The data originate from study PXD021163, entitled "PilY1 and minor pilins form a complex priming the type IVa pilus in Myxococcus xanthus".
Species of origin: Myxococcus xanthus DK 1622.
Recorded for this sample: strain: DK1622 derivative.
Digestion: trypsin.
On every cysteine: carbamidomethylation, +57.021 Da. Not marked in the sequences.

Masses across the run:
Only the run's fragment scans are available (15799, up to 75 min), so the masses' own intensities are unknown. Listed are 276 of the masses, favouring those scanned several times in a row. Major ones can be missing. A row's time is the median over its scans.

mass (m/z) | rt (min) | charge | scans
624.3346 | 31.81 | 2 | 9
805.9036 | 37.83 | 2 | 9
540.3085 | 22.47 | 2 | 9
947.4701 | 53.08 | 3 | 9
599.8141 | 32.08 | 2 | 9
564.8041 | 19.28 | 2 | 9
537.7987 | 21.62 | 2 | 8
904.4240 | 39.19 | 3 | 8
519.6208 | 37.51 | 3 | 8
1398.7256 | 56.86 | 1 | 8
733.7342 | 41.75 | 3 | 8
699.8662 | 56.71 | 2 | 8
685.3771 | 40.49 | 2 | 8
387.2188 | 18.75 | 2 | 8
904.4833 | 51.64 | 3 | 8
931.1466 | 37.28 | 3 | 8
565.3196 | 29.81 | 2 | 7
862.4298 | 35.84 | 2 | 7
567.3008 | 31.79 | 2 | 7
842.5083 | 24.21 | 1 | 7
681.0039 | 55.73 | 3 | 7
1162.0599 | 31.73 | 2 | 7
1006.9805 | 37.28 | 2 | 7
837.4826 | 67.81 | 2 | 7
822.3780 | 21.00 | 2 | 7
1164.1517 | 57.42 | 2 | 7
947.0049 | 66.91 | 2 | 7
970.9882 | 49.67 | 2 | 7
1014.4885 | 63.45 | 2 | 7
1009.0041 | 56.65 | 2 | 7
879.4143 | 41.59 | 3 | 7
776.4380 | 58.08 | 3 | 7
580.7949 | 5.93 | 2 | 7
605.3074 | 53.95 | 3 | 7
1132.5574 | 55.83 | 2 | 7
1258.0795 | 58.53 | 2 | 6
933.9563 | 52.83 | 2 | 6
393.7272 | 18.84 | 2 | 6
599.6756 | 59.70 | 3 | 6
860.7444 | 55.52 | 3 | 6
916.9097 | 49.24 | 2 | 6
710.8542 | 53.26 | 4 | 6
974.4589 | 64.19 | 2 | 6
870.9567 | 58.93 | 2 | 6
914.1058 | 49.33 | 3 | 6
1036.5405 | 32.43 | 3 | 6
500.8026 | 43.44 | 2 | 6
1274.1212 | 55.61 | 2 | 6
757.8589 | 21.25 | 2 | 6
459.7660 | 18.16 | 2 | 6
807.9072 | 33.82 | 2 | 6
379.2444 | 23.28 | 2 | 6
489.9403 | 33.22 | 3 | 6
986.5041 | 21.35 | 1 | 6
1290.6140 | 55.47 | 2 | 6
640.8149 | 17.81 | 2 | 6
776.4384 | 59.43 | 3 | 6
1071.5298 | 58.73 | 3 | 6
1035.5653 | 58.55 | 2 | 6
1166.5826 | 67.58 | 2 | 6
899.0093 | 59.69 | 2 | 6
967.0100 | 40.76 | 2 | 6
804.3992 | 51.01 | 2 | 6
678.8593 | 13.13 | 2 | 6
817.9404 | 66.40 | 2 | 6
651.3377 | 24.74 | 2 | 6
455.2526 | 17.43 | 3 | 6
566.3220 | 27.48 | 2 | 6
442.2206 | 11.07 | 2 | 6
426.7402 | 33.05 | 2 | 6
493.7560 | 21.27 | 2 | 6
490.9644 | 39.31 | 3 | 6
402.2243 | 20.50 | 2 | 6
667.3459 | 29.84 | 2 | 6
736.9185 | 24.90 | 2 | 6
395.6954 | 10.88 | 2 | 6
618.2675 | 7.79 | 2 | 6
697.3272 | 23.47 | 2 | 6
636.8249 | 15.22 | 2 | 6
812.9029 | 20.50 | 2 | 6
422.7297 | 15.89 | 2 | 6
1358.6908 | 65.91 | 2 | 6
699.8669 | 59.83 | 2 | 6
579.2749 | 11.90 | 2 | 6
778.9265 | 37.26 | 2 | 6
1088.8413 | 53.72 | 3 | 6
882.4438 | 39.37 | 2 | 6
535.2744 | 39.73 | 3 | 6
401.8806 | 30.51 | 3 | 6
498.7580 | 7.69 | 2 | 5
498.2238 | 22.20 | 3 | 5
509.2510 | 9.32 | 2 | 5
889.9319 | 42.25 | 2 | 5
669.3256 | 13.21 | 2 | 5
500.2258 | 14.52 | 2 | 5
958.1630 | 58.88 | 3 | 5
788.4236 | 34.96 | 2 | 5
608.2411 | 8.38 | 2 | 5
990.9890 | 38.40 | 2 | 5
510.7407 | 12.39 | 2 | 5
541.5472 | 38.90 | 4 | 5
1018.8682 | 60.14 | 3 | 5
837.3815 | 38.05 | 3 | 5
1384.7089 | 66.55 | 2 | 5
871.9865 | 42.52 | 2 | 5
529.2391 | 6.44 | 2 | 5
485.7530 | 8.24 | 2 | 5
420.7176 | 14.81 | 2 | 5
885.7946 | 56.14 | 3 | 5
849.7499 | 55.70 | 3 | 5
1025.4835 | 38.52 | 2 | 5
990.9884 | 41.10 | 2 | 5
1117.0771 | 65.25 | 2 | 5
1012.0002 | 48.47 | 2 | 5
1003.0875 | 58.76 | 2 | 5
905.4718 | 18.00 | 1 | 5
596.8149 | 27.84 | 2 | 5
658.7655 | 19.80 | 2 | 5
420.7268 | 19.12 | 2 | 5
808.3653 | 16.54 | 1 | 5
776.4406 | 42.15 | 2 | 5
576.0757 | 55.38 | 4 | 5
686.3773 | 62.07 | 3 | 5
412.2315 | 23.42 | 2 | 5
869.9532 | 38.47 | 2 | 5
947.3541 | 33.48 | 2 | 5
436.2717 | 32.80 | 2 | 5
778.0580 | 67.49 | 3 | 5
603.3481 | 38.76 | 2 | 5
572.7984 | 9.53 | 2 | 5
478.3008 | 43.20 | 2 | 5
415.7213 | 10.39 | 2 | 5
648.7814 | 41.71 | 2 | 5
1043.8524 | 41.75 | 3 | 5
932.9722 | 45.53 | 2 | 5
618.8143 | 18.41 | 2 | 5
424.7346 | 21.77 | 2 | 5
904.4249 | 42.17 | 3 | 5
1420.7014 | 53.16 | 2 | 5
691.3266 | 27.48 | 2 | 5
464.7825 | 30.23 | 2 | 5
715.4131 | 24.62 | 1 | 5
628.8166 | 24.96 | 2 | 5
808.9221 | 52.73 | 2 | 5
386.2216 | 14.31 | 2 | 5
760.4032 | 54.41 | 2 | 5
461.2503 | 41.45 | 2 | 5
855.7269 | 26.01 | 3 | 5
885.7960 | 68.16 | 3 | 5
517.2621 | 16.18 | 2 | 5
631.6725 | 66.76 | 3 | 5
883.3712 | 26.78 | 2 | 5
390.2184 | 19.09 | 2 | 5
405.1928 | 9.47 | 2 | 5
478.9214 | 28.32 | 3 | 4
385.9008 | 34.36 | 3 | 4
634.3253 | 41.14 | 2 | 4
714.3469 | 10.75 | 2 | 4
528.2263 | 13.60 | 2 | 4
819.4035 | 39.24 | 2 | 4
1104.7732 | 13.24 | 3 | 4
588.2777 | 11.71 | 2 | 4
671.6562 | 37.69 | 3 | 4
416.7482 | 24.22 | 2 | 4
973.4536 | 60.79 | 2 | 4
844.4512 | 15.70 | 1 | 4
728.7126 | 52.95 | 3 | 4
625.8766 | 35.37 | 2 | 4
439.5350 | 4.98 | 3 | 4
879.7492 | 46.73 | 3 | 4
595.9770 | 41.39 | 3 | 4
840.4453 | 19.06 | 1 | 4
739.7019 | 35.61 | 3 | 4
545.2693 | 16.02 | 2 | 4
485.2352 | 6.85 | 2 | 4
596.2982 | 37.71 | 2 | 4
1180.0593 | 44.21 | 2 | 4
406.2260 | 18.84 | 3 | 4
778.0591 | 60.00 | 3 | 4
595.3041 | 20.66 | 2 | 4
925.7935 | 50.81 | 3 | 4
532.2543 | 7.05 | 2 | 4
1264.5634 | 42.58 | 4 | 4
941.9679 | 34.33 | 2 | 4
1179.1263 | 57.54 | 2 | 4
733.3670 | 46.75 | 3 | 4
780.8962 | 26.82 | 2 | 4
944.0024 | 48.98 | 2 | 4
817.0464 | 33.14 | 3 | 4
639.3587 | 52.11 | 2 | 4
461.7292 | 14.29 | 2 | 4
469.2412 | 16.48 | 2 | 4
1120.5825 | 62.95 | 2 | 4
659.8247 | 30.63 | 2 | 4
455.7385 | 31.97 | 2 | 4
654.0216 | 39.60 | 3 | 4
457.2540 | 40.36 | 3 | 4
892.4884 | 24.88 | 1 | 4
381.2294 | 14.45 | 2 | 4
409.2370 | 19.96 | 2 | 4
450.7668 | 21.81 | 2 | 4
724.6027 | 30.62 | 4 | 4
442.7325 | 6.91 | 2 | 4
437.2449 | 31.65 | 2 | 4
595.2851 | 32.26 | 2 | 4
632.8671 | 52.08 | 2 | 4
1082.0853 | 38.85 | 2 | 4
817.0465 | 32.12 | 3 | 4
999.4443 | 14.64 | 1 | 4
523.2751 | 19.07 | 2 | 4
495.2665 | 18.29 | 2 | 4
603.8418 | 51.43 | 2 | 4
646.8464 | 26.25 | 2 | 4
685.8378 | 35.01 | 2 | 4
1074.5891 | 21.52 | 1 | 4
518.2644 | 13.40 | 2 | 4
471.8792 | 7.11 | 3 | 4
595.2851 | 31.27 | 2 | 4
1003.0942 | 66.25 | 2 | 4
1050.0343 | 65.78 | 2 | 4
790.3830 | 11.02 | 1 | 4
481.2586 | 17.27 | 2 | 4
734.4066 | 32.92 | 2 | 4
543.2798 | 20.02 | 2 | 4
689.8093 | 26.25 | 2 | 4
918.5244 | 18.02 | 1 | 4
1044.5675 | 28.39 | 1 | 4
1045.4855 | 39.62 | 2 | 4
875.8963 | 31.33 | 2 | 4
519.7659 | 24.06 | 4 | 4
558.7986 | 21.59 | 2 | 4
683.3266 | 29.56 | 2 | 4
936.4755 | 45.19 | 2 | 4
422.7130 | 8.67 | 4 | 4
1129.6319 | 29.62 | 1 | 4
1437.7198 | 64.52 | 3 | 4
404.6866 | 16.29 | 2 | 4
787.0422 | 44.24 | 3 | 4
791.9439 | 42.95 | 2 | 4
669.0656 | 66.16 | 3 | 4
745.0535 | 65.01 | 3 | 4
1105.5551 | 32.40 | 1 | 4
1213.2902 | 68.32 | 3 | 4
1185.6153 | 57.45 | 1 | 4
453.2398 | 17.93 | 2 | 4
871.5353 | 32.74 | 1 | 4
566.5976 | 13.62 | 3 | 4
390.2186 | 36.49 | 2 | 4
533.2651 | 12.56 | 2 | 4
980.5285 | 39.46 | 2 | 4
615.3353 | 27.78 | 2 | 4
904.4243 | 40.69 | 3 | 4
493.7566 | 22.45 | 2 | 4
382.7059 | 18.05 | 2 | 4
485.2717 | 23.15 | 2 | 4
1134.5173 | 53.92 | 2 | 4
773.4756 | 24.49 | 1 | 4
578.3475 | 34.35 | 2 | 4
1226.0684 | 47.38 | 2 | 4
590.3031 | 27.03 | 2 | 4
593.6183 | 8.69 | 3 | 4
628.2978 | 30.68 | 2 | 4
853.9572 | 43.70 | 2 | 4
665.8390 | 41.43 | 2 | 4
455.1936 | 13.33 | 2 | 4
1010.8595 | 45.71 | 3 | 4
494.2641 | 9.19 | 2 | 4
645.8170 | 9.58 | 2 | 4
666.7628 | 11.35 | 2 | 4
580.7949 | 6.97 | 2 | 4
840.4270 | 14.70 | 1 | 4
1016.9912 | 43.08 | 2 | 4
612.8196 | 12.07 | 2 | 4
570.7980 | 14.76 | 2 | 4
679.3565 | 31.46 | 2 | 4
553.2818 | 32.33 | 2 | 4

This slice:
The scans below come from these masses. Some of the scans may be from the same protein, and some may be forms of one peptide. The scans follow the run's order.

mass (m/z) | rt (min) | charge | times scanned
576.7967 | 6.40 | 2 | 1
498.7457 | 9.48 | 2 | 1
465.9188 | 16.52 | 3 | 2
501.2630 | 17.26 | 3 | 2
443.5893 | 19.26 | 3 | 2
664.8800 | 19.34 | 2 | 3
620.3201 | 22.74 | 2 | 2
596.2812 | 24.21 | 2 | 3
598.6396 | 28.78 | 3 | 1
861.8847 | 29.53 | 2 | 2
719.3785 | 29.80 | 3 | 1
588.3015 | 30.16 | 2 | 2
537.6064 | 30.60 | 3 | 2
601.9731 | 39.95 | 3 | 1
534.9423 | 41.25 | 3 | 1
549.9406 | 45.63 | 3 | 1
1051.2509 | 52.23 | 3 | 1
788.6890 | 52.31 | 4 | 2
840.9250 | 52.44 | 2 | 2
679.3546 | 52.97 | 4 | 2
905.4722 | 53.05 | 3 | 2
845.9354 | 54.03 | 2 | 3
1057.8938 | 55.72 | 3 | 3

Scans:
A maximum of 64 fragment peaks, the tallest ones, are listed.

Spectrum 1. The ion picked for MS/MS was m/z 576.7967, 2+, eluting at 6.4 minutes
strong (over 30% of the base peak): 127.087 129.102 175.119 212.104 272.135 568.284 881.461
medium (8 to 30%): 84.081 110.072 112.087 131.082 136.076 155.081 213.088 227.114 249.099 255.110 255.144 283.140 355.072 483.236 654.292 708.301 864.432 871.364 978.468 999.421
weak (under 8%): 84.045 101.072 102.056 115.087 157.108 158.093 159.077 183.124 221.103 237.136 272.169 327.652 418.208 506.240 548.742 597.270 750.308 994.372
Likeliest peptide: RDPNNGPLNR
Est. probability: 99%
Protein: Molybdopterin oxidoreductase, iron-sulfur binding subunit (MXAN_6079, Q1CZF9)
Interpreted peaks:
175.119: y1
881.461: y8
272.135: b2
483.236: b4
597.270: b5
654.292: b6
327.652: b6^2+
864.432: b8
978.468: b9
157.108: y1-18
158.093: y1-17
255.110: b2-17
568.284: prec-17^2+
127.087: internal GP-28
155.081: internal GP
212.104: internal PN
213.088: internal DP
112.087: immonium R-17

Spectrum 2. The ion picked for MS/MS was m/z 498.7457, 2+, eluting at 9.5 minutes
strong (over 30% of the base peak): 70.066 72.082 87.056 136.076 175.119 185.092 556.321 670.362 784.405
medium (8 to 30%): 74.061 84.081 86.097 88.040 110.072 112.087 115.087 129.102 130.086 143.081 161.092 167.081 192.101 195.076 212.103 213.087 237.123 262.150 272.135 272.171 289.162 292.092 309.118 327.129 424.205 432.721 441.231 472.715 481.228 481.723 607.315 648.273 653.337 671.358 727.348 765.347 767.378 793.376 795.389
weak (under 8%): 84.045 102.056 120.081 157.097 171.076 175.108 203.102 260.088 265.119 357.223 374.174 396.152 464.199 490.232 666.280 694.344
Likeliest peptide: DPNNGPLNR
Est. probability: 99%
Protein: Molybdopterin oxidoreductase, iron-sulfur binding subunit (MXAN_6079, Q1CZF9)
Interpreted peaks:
175.119: y1
289.162: y2
556.321: y5
670.362: y6
784.405: y7
441.231: y8^2+
213.087: b2
327.129: b3
272.135: y2-17
653.337: y6-17
767.378: y7-17
432.721: y8-17^2+
195.076: b2-18
309.118: b3-18
88.040: a1
185.092: a2
490.232: prec-17^2+
212.103: internal PN
70.066: immonium P
86.097: immonium L/I
87.056: immonium N
112.087: immonium R-17

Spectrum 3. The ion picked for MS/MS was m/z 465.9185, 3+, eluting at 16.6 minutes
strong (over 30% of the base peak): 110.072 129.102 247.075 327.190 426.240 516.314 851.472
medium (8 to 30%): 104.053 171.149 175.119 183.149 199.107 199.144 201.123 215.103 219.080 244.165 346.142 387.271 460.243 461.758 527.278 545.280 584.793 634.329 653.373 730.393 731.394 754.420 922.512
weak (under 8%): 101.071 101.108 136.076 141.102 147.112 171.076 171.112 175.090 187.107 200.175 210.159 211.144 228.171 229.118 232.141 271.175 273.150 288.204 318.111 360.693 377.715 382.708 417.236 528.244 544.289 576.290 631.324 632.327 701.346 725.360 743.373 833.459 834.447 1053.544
Likeliest peptide: KVDMAPTHEVLR
Est. probability: 99%
Protein: Lipoprotein (MXAN_2792, Q1D8L4)
Interpreted peaks:
175.119: y1
288.204: y2
387.271: y3
516.314: y4
653.373: y5
327.190: y5^2+
754.420: y6
377.715: y6^2+
851.472: y7
426.240: y7^2+
922.512: y8
461.758: y8^2+
1053.544: y9
527.278: y9^2+
584.793: y10^2+
634.329: y11^2+
228.171: b2
545.280: b5
743.373: b7
271.175: y2-17
833.459: y7-18
834.447: y7-17
417.236: y7-18^2+
210.159: b2-18
211.144: b2-17
528.244: b5-17
725.360: b7-18
101.108: a1
200.175: a2
460.243: prec-17^3+
171.112: internal PT-28
187.107: internal VD-28
199.107: internal PT
201.123: internal EV-28
215.103: internal VD
219.080: internal DM-28
229.118: internal EV
247.075: internal DM
318.111: internal DMA
346.142: internal VDM
104.053: immonium M
110.072: immonium H

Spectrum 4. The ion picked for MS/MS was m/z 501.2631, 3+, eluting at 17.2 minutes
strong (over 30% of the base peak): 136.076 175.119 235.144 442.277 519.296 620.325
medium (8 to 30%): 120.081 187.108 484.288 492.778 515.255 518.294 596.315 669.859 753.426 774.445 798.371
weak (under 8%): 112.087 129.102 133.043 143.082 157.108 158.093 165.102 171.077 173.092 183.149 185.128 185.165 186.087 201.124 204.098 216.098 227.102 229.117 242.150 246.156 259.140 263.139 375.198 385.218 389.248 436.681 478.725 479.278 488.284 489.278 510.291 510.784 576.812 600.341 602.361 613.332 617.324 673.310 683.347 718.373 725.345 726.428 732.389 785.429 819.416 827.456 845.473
Likeliest peptide: YVSDQRPVDGPLR
Est. probability: 99%
Protein: Lipoprotein (MXAN_2792, Q1D8L4)
Interpreted peaks:
175.119: y1
442.277: y4
753.426: y7
519.296: y9^2+
576.812: y10^2+
620.325: y11^2+
669.859: y12^2+
263.139: b2
157.108: y1-18
158.093: y1-17
510.291: y9-18^2+
510.784: y9-17^2+
235.144: a2
187.108: internal VS
112.087: immonium R-17
136.076: immonium Y

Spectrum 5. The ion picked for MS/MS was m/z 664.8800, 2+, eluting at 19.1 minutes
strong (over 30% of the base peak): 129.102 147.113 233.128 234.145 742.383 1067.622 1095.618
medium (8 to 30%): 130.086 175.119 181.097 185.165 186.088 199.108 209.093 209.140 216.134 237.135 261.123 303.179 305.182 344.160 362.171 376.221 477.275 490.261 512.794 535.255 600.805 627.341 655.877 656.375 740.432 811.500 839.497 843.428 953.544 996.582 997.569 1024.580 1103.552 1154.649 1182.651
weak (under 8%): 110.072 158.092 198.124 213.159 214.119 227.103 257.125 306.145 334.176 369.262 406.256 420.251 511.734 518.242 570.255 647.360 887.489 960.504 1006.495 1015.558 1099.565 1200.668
Likeliest peptide: VLREELVNAASK
Est. probability: 99%
Protein: Molybdopterin oxidoreductase, iron-sulfur binding subunit (MXAN_6079, Q1CZF9)
Interpreted peaks:
147.113: y1
234.145: y2
305.182: y3
376.221: y4
490.261: y5
960.504: y9
213.159: b2
369.262: b3
627.341: b5
740.432: b6
839.497: b7
420.251: b7^2+
953.544: b8
477.275: b8^2+
1024.580: b9
512.794: b9^2+
1095.618: b10
1182.651: b11
129.102: y1-18
130.086: y1-17
216.134: y2-18
1099.565: y10-17
185.165: a2
811.500: a7
996.582: a9
1067.622: a10
1154.649: a11
655.877: prec-18^2+
158.092: internal NA-28
186.088: internal NA
214.119: internal VN
257.125: internal NAA
656.375: prec-18^2+ M+1

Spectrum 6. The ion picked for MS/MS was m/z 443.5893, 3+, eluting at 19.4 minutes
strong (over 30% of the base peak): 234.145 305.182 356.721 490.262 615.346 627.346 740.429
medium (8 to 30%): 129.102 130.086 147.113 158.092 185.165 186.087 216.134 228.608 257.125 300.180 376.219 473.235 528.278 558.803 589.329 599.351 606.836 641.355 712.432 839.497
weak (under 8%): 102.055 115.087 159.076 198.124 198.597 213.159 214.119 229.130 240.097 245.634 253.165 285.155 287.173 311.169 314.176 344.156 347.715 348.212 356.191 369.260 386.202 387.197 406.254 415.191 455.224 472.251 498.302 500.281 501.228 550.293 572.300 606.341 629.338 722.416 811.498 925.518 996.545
The same neutral mass as scan 5, in a different charge state and at about the same time. Shared peaks include scan 5's b5, b6, b7, y1, y2, y3, y4 and y5.
Likeliest peptide: VLREELVNAASK
Est. probability: 99%
Protein: Molybdopterin oxidoreductase, iron-sulfur binding subunit (MXAN_6079, Q1CZF9)
Interpreted peaks:
147.113: y1
234.145: y2
305.182: y3
376.219: y4
490.262: y5
245.634: y5^2+
589.329: y6
558.803: y10^2+
615.346: y11^2+
213.159: b2
369.260: b3
498.302: b4
627.346: b5
314.176: b5^2+
740.429: b6
839.497: b7
129.102: y1-18
130.086: y1-17
216.134: y2-18
287.173: y3-18
472.251: y5-18
473.235: y5-17
572.300: y6-17
550.293: y10-17^2+
606.341: y11-18^2+
606.836: y11-17^2+
722.416: b6-18
185.165: a2
599.351: a5
712.432: a6
811.498: a7
158.092: internal NA-28
159.076: internal AS
186.087: internal NA
214.119: internal VN
257.125: internal NAA
285.155: internal VNA
344.156: internal NAAS
356.191: internal VNAA
415.191: internal REE
528.278: internal LREE
102.055: immonium E

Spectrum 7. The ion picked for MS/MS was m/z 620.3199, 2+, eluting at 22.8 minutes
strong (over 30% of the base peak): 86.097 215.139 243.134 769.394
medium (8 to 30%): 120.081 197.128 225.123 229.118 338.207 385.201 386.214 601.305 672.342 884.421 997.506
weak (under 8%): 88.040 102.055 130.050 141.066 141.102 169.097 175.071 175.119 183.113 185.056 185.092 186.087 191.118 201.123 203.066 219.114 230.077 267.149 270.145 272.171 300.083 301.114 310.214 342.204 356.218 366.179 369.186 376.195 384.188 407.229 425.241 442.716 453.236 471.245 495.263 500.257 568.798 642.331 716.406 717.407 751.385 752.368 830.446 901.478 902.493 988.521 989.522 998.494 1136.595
Likeliest peptide: ELLDPATNPNR
Est. probability: 99%
Protein: Molybdopterin oxidoreductase, iron-sulfur binding subunit (MXAN_6079, Q1CZF9)
Interpreted peaks:
175.119: y1
386.214: y3
500.257: y4
601.305: y5
672.342: y6
769.394: y7
385.201: y7^2+
884.421: y8
442.716: y8^2+
997.506: y9
243.134: b2
356.218: b3
471.245: b4
369.186: y3-17
751.385: y7-18
752.368: y7-17
376.195: y7-18^2+
225.123: b2-18
338.207: b3-18
453.236: b4-18
102.055: a1
215.139: a2
141.102: internal PA-28
169.097: internal PA
201.123: internal LD-28
229.118: internal LD
270.145: internal PAT
342.204: internal LLD
384.188: internal PATN
86.097: immonium L/I
88.040: immonium D

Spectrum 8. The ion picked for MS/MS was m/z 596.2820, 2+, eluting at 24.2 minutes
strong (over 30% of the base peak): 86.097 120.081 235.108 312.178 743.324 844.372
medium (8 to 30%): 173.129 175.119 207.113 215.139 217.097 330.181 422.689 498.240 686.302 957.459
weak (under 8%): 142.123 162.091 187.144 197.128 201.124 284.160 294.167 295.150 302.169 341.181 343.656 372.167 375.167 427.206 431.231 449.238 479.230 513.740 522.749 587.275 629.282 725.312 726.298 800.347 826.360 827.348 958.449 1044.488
Likeliest peptide: FSITGGMADHR
Est. probability: 99%
Protein: Molybdopterin oxidoreductase, iron-sulfur binding subunit (MXAN_6079, Q1CZF9)
Interpreted peaks:
175.119: y1
312.178: y2
427.206: y3
498.240: y4
629.282: y5
686.302: y6
343.656: y6^2+
743.324: y7
372.167: y7^2+
844.372: y8
422.689: y8^2+
957.459: y9
479.230: y9^2+
1044.488: y10
522.749: y10^2+
235.108: b2
449.238: b4
294.167: y2-18
295.150: y2-17
725.312: y7-18
726.298: y7-17
826.360: y8-18
827.348: y8-17
513.740: y10-18^2+
217.097: b2-18
330.181: b3-18
431.231: b4-18
207.113: a2
587.275: prec-18^2+
173.129: internal SI-28
187.144: internal IT-28
197.128: internal IT-18
201.124: internal SI
215.139: internal IT
284.160: internal SIT-18
302.169: internal SIT
86.097: immonium L/I
120.081: immonium F

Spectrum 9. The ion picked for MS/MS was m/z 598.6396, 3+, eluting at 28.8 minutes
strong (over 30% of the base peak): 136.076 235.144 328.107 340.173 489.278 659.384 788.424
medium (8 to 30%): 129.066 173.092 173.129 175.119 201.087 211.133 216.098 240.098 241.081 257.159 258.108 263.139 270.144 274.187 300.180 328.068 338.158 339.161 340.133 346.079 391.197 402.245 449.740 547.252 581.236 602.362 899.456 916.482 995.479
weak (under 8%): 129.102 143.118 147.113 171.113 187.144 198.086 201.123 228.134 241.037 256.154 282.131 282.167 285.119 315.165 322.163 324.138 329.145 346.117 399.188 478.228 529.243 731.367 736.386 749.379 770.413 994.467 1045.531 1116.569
Likeliest peptide: YVQSSIAEQEGLSQVR
Est. probability: 99%
Protein: Molybdopterin oxidoreductase, iron-sulfur binding subunit (MXAN_6079, Q1CZF9)
Interpreted peaks:
175.119: y1
274.187: y2
402.245: y3
489.278: y4
602.362: y5
659.384: y6
788.424: y7
916.482: y8
1045.531: y9
1116.569: y10
263.139: b2
391.197: b3
478.228: b4
749.379: b7
257.159: y2-17
770.413: y7-18
899.456: y8-17
449.740: y8-18^2+
547.252: b5-18
731.367: b7-18
235.144: a2
143.118: internal GL-28
171.113: internal GL
173.092: internal AE-28
173.129: internal SI-28
198.086: internal QS-18
201.087: internal AE
201.123: internal SI
216.098: internal QS
228.134: internal VQ
240.098: internal EQ-18
258.108: internal EQ
315.165: internal VQS
329.145: internal AEQ
136.076: immonium Y

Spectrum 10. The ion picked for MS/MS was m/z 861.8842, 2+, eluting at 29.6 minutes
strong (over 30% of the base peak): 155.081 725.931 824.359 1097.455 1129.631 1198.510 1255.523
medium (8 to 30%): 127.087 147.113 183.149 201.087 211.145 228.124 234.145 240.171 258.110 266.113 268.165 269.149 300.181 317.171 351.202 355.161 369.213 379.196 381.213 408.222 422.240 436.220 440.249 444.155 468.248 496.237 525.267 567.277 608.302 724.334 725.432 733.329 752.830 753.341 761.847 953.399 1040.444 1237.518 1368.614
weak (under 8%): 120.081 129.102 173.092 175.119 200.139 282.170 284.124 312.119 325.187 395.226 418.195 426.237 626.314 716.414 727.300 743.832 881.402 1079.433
Likeliest peptide: AEGPLGTGSEPCADFSK
Est. probability: 99%
Protein: Lipoprotein (MXAN_2792, Q1D8L4)
Interpreted peaks:
147.113: y1
234.145: y2
381.213: y3
496.237: y4
567.277: y5
727.300: y6
824.359: y7
953.399: y8
1040.444: y9
1097.455: y10
1198.510: y11
1255.523: y12
1368.614: y13
733.329: y14^2+
761.847: y15^2+
201.087: b2
258.110: b3
355.161: b4
468.248: b5
525.267: b6
626.314: b7
129.102: y1-18
1079.433: y10-18
1237.518: y12-18
724.334: y14-18^2+
752.830: y15-18^2+
753.341: y15-17^2+
608.302: b7-18
881.402: b10-18
173.092: a2
440.249: a5
127.087: internal GP-28
155.081: internal GP
183.149: internal PL-28
211.145: internal PL
266.113: internal EGP-18
268.165: internal GPL
284.124: internal EGP
325.187: internal GPLG
369.213: internal PLGT
426.237: internal PLGTG
444.155: internal PCAD
120.081: immonium F

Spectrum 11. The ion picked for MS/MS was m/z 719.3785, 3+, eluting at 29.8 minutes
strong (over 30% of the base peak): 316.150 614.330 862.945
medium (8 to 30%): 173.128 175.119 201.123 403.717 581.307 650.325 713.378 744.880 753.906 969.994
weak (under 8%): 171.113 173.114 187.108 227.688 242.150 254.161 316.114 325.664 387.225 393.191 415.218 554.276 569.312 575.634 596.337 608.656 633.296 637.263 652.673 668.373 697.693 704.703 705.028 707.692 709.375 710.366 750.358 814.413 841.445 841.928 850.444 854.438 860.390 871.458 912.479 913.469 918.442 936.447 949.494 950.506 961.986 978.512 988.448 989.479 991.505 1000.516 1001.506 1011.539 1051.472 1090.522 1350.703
Likeliest peptide: SLDVPRPGQVTAERPSFSGR
Est. probability: 90%
Protein: Lipoprotein (MXAN_2792, Q1D8L4)
Interpreted peaks:
175.119: y1
650.325: y6
325.664: y6^2+
403.717: y7^2+
554.276: y10^2+
744.880: y14^2+
871.458: y16^2+
614.330: y17^3+
978.512: y18^2+
652.673: y18^3+
201.123: b2
316.150: b3
415.218: b4
668.373: b6
950.506: b9
1350.703: b13
753.906: b14^2+
991.505: b19^2+
633.296: y6-17
918.442: y8-17
989.479: y9-17
1090.522: y10-17
814.413: y15-17^2+
862.945: y16-17^2+
912.479: y17-17^2+
969.994: y18-17^2+
173.128: a2
387.225: a4
713.378: prec-18^3+
254.161: internal PR

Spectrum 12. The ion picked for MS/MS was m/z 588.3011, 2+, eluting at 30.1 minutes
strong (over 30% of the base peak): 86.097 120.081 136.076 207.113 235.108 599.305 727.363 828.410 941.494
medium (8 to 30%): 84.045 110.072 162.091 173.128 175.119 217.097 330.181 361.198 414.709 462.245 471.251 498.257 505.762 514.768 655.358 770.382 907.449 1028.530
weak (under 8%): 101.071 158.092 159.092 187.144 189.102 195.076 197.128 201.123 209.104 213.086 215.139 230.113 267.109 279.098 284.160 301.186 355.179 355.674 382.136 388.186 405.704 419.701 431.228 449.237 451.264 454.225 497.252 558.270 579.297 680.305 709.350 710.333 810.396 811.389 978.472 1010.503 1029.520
Likeliest peptide: FSLTQTHWR
Est. probability: 99%
Protein: Molybdopterin oxidoreductase, iron-sulfur binding subunit (MXAN_6079, Q1CZF9)
Interpreted peaks:
175.119: y1
361.198: y2
498.257: y3
599.305: y4
727.363: y5
828.410: y6
414.709: y6^2+
941.494: y7
471.251: y7^2+
1028.530: y8
514.768: y8^2+
235.108: b2
449.237: b4
158.092: y1-17
709.350: y5-18
710.333: y5-17
355.179: y5-18^2+
355.674: y5-17^2+
810.396: y6-18
811.389: y6-17
405.704: y6-18^2+
462.245: y7-18^2+
505.762: y8-18^2+
217.097: b2-18
330.181: b3-18
431.228: b4-18
207.113: a2
579.297: prec-18^2+
173.128: internal SL-28
187.144: internal LT-28
197.128: internal LT-18
201.123: internal SL
215.139: internal LT
230.113: internal TQ
84.045: immonium Q-17
86.097: immonium L/I
101.071: immonium Q
110.072: immonium H
120.081: immonium F
159.092: immonium W

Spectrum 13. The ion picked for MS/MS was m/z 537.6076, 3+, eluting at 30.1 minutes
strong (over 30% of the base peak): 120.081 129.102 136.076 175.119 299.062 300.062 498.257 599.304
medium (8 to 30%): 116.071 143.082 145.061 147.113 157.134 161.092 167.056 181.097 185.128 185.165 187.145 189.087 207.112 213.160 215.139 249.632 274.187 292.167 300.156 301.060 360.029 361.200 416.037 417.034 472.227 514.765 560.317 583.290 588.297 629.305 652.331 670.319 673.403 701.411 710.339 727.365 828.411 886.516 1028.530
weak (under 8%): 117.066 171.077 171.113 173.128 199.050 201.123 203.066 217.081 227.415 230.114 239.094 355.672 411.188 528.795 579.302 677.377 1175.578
Against scan 12, the neutral mass is about 435.21 Da heavier. The peaks in common include scan 12's y1, y2, y3, y4, y5, y6, y8 and y8^2+. Moved by the same mass: scan 12's b2 to 670.319 (b6 here).
Likeliest peptide: GSYKFSLTQTHWR
Est. probability: 99%
Protein: Molybdopterin oxidoreductase, iron-sulfur binding subunit (MXAN_6079, Q1CZF9)
Interpreted peaks:
175.119: y1
361.200: y2
498.257: y3
249.632: y3^2+
599.304: y4
300.156: y4^2+
727.365: y5
828.411: y6
1028.530: y8
514.765: y8^2+
1175.578: y9
588.297: y9^2+
145.061: b2
583.290: b5
670.319: b6
710.339: y5-17
355.672: y5-17^2+
579.302: y9-18^2+
117.066: a2
173.128: internal SL-28
187.145: internal LT-28
201.123: internal SL
215.139: internal LT
230.114: internal TQ
292.167: internal YK
120.081: immonium F
136.076: immonium Y

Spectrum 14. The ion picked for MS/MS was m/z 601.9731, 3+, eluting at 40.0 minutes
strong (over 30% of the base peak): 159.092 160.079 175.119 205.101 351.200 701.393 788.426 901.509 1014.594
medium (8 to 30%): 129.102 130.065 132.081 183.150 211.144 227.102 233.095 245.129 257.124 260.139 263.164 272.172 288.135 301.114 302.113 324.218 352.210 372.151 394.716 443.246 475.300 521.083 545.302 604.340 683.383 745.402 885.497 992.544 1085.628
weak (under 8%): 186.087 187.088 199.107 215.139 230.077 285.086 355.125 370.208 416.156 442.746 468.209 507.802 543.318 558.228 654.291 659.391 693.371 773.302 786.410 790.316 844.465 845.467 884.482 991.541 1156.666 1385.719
Likeliest peptide: MTWDNAALLSPETAKR
Est. probability: 99%
Protein: Molybdopterin oxidoreductase, iron-sulfur binding subunit (MXAN_6079, Q1CZF9)
Interpreted peaks:
175.119: y1
475.300: y4
604.340: y5
701.393: y6
351.200: y6^2+
788.426: y7
394.716: y7^2+
901.509: y8
1014.594: y9
507.802: y9^2+
1085.628: y10
543.318: y10^2+
1156.666: y11
693.371: y13^2+
786.410: y14^2+
233.095: b2
790.316: b7
683.383: y6-18
884.482: y8-17
442.746: y8-17^2+
205.101: a2
186.087: internal NA
199.107: internal PE-28
227.102: internal PE
230.077: internal DN
257.124: internal NAA
260.139: internal TW-28
288.135: internal TW
301.114: internal DNA
302.113: internal WD
370.208: internal NAAL
372.151: internal DNAA
416.156: internal WDN
159.092: immonium W

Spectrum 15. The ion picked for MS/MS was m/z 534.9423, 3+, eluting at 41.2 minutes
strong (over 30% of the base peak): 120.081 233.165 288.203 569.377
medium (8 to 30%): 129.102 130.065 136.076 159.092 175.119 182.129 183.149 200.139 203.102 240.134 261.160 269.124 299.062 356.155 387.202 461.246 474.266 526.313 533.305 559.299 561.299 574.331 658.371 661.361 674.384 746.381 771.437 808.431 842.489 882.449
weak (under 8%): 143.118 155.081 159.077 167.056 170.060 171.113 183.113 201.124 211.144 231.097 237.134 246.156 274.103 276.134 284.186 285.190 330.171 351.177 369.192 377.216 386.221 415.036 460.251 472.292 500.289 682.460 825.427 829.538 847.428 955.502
Likeliest peptide: FLSEPGNSPLTGDLR
Est. probability: 99%
Protein: Molybdopterin oxidoreductase, iron-sulfur binding subunit (MXAN_6079, Q1CZF9)
Interpreted peaks:
175.119: y1
288.203: y2
460.251: y4
561.299: y5
674.384: y6
771.437: y7
386.221: y7^2+
261.160: b2
377.216: y7-18^2+
233.165: a2
269.124: internal PGN
274.103: internal TGD
356.155: internal PGNS
120.081: immonium F

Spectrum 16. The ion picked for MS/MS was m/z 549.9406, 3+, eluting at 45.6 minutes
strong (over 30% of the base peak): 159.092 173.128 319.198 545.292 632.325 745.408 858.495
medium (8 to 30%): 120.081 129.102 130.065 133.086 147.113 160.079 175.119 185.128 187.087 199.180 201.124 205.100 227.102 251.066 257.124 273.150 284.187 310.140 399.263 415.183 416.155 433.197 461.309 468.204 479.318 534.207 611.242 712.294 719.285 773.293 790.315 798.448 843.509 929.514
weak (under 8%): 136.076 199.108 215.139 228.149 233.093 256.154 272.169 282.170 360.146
Compared with scan 14, the neutral mass is about 156.10 Da lighter. Shared peaks include that scan's b2 and b7. Shifted by that mass, divided by the ion's charge: that scan's y4 to 319.198 (y3 here), y6 to 545.292 (y5 here), y6^2+ to 273.150 (y5^2+ here), y7 to 632.325 (y6 here), y8 to 745.408 (y7 here).
Likeliest peptide: MTWDNAALLSPETAK
Est. probability: 99%
Protein: Molybdopterin oxidoreductase, iron-sulfur binding subunit (MXAN_6079, Q1CZF9)
Interpreted peaks:
147.113: y1
319.198: y3
545.292: y5
273.150: y5^2+
632.325: y6
745.408: y7
858.495: y8
233.093: b2
534.207: b4
719.285: b6
790.315: b7
129.102: y1-18
201.124: y2-17
773.293: b7-17
205.100: a2
185.128: internal AL
199.108: internal PE-28
227.102: internal PE
257.124: internal NAA
415.183: internal SPET
416.155: internal WDN
159.092: immonium W

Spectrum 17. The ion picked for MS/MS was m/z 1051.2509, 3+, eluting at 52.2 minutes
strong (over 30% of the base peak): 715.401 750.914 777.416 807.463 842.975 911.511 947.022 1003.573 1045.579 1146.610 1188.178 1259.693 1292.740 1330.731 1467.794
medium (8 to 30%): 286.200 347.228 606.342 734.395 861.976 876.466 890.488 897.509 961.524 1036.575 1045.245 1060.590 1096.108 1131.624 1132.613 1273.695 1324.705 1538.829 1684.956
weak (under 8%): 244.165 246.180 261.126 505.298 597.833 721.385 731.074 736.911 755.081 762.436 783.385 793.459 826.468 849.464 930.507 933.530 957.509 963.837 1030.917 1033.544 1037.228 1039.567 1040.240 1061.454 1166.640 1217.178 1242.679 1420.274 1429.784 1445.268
Likeliest peptide: TLVVAGERQPAAVHALAHAINAALGNTGTTVK
Est. probability: 99%
Protein: Molybdopterin oxidoreductase, iron-sulfur binding subunit (MXAN_6079, Q1CZF9)
Interpreted peaks:
246.180: y2
347.228: y3
505.298: y5
606.342: y6
777.416: y8
890.488: y9
961.524: y10
1146.610: y12
1259.693: y13
1330.731: y14
1467.794: y15
734.395: y15^2+
1538.829: y16
861.976: y18^2+
930.507: y19^2+
826.468: b8
1292.740: b13
1429.784: b14
715.401: b14^2+
750.914: b15^2+
807.463: b16^2+
1684.956: b17
842.975: b17^2+
911.511: b18^2+
947.022: b19^2+
1003.573: b20^2+
1060.590: b21^2+
1096.108: b22^2+
1131.624: b23^2+
1188.178: b24^2+
1273.695: b26^2+
1242.679: y13-17
1445.268: b30-17^2+
1045.245: prec-18^3+
1045.579: prec-17^3+

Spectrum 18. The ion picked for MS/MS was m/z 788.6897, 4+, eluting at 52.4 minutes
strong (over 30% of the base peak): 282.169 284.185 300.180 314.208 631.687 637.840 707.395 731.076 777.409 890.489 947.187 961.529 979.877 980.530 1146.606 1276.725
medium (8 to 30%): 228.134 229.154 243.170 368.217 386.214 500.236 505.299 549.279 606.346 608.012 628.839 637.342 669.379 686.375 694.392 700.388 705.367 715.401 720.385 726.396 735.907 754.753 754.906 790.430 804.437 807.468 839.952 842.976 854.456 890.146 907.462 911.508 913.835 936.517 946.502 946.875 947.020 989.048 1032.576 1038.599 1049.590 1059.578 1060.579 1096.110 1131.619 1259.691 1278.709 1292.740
Same neutral mass as scan 17, at another charge and at about the same time. Shared peaks include that scan's b23^2+, y5, y6, y8, y9, y10, y12 and y13.
Likeliest peptide: TLVVAGERQPAAVHALAHAINAALGNTGTTVK
Est. probability: 99%
Protein: Molybdopterin oxidoreductase, iron-sulfur binding subunit (MXAN_6079, Q1CZF9)
Interpreted peaks:
505.299: y5
606.346: y6
720.385: y7
777.409: y8
890.489: y9
961.529: y10
1032.576: y11
1146.606: y12
1259.691: y13
890.146: y27^3+
913.835: y28^3+
979.877: y30^3+
314.208: b3
1292.740: b13
715.401: b14^2+
807.468: b16^2+
842.976: b17^2+
911.508: b18^2+
608.012: b18^3+
947.020: b19^2+
631.687: b19^3+
669.379: b20^3+
1060.579: b21^2+
707.395: b21^3+
1096.110: b22^2+
731.076: b22^3+
1131.619: b23^2+
754.753: b23^3+
229.154: y2-17
936.517: b9-18
228.134: internal IN

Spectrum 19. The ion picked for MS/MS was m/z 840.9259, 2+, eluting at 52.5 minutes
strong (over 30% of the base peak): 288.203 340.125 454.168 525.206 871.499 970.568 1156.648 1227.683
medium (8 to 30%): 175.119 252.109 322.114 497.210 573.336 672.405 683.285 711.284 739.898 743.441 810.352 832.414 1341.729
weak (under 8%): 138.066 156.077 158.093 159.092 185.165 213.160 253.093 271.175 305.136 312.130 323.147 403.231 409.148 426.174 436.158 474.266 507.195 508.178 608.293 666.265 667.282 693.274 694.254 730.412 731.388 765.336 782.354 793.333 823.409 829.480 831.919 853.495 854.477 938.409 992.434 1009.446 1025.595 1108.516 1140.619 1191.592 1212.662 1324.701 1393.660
Likeliest peptide: SDHNAWVQAVVADLR
Est. probability: 99%
Protein: Molybdopterin oxidoreductase, iron-sulfur binding subunit (MXAN_6079, Q1CZF9)
Interpreted peaks:
175.119: y1
288.203: y2
403.231: y3
474.266: y4
573.336: y5
672.405: y6
743.441: y7
871.499: y8
970.568: y9
1156.648: y10
1227.683: y11
1341.729: y12
739.898: y13^2+
340.125: b3
454.168: b4
525.206: b5
711.284: b6
810.352: b7
938.409: b8
1009.446: b9
1108.516: b10
1393.660: b13
158.093: y1-17
271.175: y2-17
853.495: y8-18
854.477: y8-17
1324.701: y12-17
731.388: y13-17^2+
322.114: b3-18
436.158: b4-18
507.195: b5-18
508.178: b5-17
693.274: b6-18
694.254: b6-17
793.333: b7-17
312.130: a3
426.174: a4
497.210: a5
683.285: a6
782.354: a7
831.919: prec-18^2+
832.414: prec-17^2+
252.109: internal HN
253.093: internal DH
323.147: internal HNA
159.092: immonium W

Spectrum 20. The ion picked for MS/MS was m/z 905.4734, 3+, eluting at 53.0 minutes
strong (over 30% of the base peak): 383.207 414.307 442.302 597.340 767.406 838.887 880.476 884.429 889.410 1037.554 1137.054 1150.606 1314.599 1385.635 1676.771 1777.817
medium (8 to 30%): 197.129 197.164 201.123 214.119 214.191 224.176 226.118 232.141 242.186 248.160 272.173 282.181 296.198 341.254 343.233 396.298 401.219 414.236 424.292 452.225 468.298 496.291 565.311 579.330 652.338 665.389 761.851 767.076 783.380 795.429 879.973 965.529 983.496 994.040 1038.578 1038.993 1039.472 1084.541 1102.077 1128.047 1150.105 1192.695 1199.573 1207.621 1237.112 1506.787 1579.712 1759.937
Likeliest peptide: KLTVPVWITPGHADDTVTMSLGYGR
Est. probability: 99%
Protein: Molybdopterin oxidoreductase, iron-sulfur binding subunit (MXAN_6079, Q1CZF9)
Interpreted peaks:
232.141: y2
452.225: y4
565.311: y5
652.338: y6
783.380: y7
884.429: y8
983.496: y9
1084.541: y10
1199.573: y11
1314.599: y12
1385.635: y13
761.851: y14^2+
1579.712: y15
1676.771: y16
838.887: y16^2+
1777.817: y17
889.410: y17^2+
1038.993: y19^2+
1137.054: y21^2+
1237.112: y23^2+
242.186: b2
343.233: b3
442.302: b4
665.389: b12^2+
1128.047: y21-18^2+
224.176: b2-18
424.292: b4-18
214.191: a2
414.307: a4
197.129: internal VP
201.123: internal TV
296.198: internal VPV
383.207: internal PVW
401.219: internal WIT
496.291: internal PVWI
597.340: internal PVWIT

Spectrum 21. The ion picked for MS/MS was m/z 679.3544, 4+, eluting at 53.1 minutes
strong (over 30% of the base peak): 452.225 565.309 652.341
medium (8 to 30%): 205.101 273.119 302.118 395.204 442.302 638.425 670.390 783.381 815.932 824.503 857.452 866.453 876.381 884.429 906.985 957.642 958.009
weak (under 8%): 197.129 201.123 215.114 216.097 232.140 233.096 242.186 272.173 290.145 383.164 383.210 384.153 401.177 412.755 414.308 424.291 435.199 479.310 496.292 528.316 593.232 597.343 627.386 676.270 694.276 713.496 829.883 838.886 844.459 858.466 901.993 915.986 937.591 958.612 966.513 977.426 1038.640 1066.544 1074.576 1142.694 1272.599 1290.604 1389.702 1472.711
The same neutral mass as scan 20, in a different charge state and at about the same time. Shared peaks include that scan's b4, y2, y4, y5, y6, y7, y8 and y16^2+.
Likeliest peptide: KLTVPVWITPGHADDTVTMSLGYGR
Est. probability: 99%
Protein: Molybdopterin oxidoreductase, iron-sulfur binding subunit (MXAN_6079, Q1CZF9)
Interpreted peaks:
232.140: y2
395.204: y3
452.225: y4
565.309: y5
652.341: y6
783.381: y7
884.429: y8
838.886: y16^2+
242.186: b2
442.302: b4
638.425: b6
824.503: b7
412.755: b7^2+
937.591: b8
1038.640: b9
815.932: b15^2+
866.453: b16^2+
915.986: b17^2+
966.513: b18^2+
215.114: y2-17
435.199: y4-17
829.883: y16-18^2+
424.291: b4-18
857.452: b16-18^2+
906.985: b17-18^2+
958.009: b18-17^2+
414.308: a4
197.129: internal VP
201.123: internal TV
205.101: internal TM-28
233.096: internal TM
383.210: internal PVW
496.292: internal PVWI
593.232: internal PGHADD
597.343: internal PVWIT

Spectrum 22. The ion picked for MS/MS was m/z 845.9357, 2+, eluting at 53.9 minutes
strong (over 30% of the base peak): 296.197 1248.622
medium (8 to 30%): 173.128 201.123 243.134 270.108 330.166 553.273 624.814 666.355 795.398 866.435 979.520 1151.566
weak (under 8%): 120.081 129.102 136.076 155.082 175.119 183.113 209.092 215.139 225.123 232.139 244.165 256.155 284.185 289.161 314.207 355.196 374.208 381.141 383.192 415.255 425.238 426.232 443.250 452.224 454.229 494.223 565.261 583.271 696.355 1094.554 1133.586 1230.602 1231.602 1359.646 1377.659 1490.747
Likeliest peptide: LSLEPGDLAELTYGGR
Est. probability: 99%
Protein: Molybdopterin oxidoreductase, iron-sulfur binding subunit (MXAN_6079, Q1CZF9)
Interpreted peaks:
175.119: y1
232.139: y2
289.161: y3
452.224: y4
553.273: y5
666.355: y6
795.398: y7
866.435: y8
979.520: y9
1094.554: y10
1151.566: y11
1248.622: y12
624.814: y12^2+
1377.659: y13
1490.747: y14
201.123: b2
314.207: b3
443.250: b4
1230.602: y12-18
1231.602: y12-17
1359.646: y13-18
183.113: b2-18
296.197: b3-18
425.238: b4-18
173.128: a2
415.255: a4
155.082: internal PG
215.139: internal LT
225.123: internal LE-18
243.134: internal LE
270.108: internal PGD
330.166: internal SLE
383.192: internal PGDL
454.229: internal PGDLA
583.271: internal PGDLAE
136.076: immonium Y

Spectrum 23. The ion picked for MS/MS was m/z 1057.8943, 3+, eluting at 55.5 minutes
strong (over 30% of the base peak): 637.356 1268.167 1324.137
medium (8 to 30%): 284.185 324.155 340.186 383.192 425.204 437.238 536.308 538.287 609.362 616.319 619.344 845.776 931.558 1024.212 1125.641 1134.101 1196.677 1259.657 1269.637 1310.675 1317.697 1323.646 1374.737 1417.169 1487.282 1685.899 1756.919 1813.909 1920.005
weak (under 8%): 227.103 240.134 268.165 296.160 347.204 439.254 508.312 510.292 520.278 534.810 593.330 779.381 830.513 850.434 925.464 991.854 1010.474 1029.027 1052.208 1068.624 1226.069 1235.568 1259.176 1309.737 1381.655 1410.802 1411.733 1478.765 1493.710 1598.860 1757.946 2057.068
Likeliest peptide: TPPELVPGNPLHYASGMTLAGHTSGLLITAR
Est. probability: 99%
Protein: Molybdopterin oxidoreductase, iron-sulfur binding subunit (MXAN_6079, Q1CZF9)
Interpreted peaks:
347.204: y3
830.513: y8
931.558: y9
1068.624: y10
534.810: y10^2+
1125.641: y11
1196.677: y12
1410.802: y14
1598.860: y16
1685.899: y17
1756.919: y18
1920.005: y19
2057.068: y20
1029.027: y20^2+
1134.101: y22^2+
1268.167: y25^2+
1317.697: y26^2+
1487.282: y29^2+
991.854: y29^3+
1024.212: y30^3+
296.160: b3
425.204: b4
538.287: b5
637.356: b6
1259.657: y25-17^2+
1478.765: y29-17^2+
520.278: b5-18
619.344: b6-18
268.165: a3
510.292: a5
609.362: a6
1052.208: prec-17^3+
227.103: internal PE
324.155: internal PPE
340.186: internal PEL
437.238: internal PPEL
439.254: internal PELV
536.308: internal PPELV
593.330: internal PELVPG
616.319: internal PGNPLH

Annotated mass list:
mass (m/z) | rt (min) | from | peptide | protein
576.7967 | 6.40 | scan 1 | RDPNNGPLNR | Molybdopterin oxidoreductase, iron-sulfur binding subunit (Q1CZF9)
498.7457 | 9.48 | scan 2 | DPNNGPLNR | Molybdopterin oxidoreductase, iron-sulfur binding subunit (Q1CZF9)
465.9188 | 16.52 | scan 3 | KVDMAPTHEVLR | Lipoprotein (Q1D8L4)
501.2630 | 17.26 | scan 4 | YVSDQRPVDGPLR | Lipoprotein (Q1D8L4)
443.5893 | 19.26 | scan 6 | VLREELVNAASK | Molybdopterin oxidoreductase, iron-sulfur binding subunit (Q1CZF9)
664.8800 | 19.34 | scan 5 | VLREELVNAASK | Molybdopterin oxidoreductase, iron-sulfur binding subunit (Q1CZF9)
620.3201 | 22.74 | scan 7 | ELLDPATNPNR | Molybdopterin oxidoreductase, iron-sulfur binding subunit (Q1CZF9)
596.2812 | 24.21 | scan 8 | FSITGGMADHR | Molybdopterin oxidoreductase, iron-sulfur binding subunit (Q1CZF9)
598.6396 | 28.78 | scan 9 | YVQSSIAEQEGLSQVR | Molybdopterin oxidoreductase, iron-sulfur binding subunit (Q1CZF9)
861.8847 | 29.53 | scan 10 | AEGPLGTGSEPCADFSK | Lipoprotein (Q1D8L4)
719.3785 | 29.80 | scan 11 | SLDVPRPGQVTAERPSFSGR | Lipoprotein (Q1D8L4)
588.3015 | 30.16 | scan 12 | FSLTQTHWR | Molybdopterin oxidoreductase, iron-sulfur binding subunit (Q1CZF9)
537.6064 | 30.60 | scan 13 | GSYKFSLTQTHWR | Molybdopterin oxidoreductase, iron-sulfur binding subunit (Q1CZF9)
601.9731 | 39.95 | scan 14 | MTWDNAALLSPETAKR | Molybdopterin oxidoreductase, iron-sulfur binding subunit (Q1CZF9)
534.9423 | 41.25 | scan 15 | FLSEPGNSPLTGDLR | Molybdopterin oxidoreductase, iron-sulfur binding subunit (Q1CZF9)
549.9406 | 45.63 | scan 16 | MTWDNAALLSPETAK | Molybdopterin oxidoreductase, iron-sulfur binding subunit (Q1CZF9)
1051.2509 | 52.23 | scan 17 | TLVVAGERQPAAVHALAHAINAALGNTGTTVK | Molybdopterin oxidoreductase, iron-sulfur binding subunit (Q1CZF9)
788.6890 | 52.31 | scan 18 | TLVVAGERQPAAVHALAHAINAALGNTGTTVK | Molybdopterin oxidoreductase, iron-sulfur binding subunit (Q1CZF9)
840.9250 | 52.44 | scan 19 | SDHNAWVQAVVADLR | Molybdopterin oxidoreductase, iron-sulfur binding subunit (Q1CZF9)
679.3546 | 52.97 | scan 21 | KLTVPVWITPGHADDTVTMSLGYGR | Molybdopterin oxidoreductase, iron-sulfur binding subunit (Q1CZF9)
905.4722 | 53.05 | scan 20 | KLTVPVWITPGHADDTVTMSLGYGR | Molybdopterin oxidoreductase, iron-sulfur binding subunit (Q1CZF9)
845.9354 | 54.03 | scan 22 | LSLEPGDLAELTYGGR | Molybdopterin oxidoreductase, iron-sulfur binding subunit (Q1CZF9)
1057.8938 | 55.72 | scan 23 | TPPELVPGNPLHYASGMTLAGHTSGLLITAR | Molybdopterin oxidoreductase, iron-sulfur binding subunit (Q1CZF9)

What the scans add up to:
- Scans 1, 2, 5, 6, 7, 8, 9, 12, 13, 14, 15, 16, 17, 18, 19, 20, 21, 22 and 23: 16 peptides of Molybdopterin oxidoreductase, iron-sulfur binding subunit (MXAN_6079, Q1CZF9). These scans cover residues 123-153, 204-215, 227-241, 314-323, 331-341, 379-393, 400-447, 480-490, 657-713 and 750-762 of its 1064 residues.
- Scans 3, 4, 10 and 11: 4 peptides of Lipoprotein (MXAN_2792, Q1D8L4). These scans cover residues 131-150, 157-169, 236-247 and 260-276 of its 392 residues.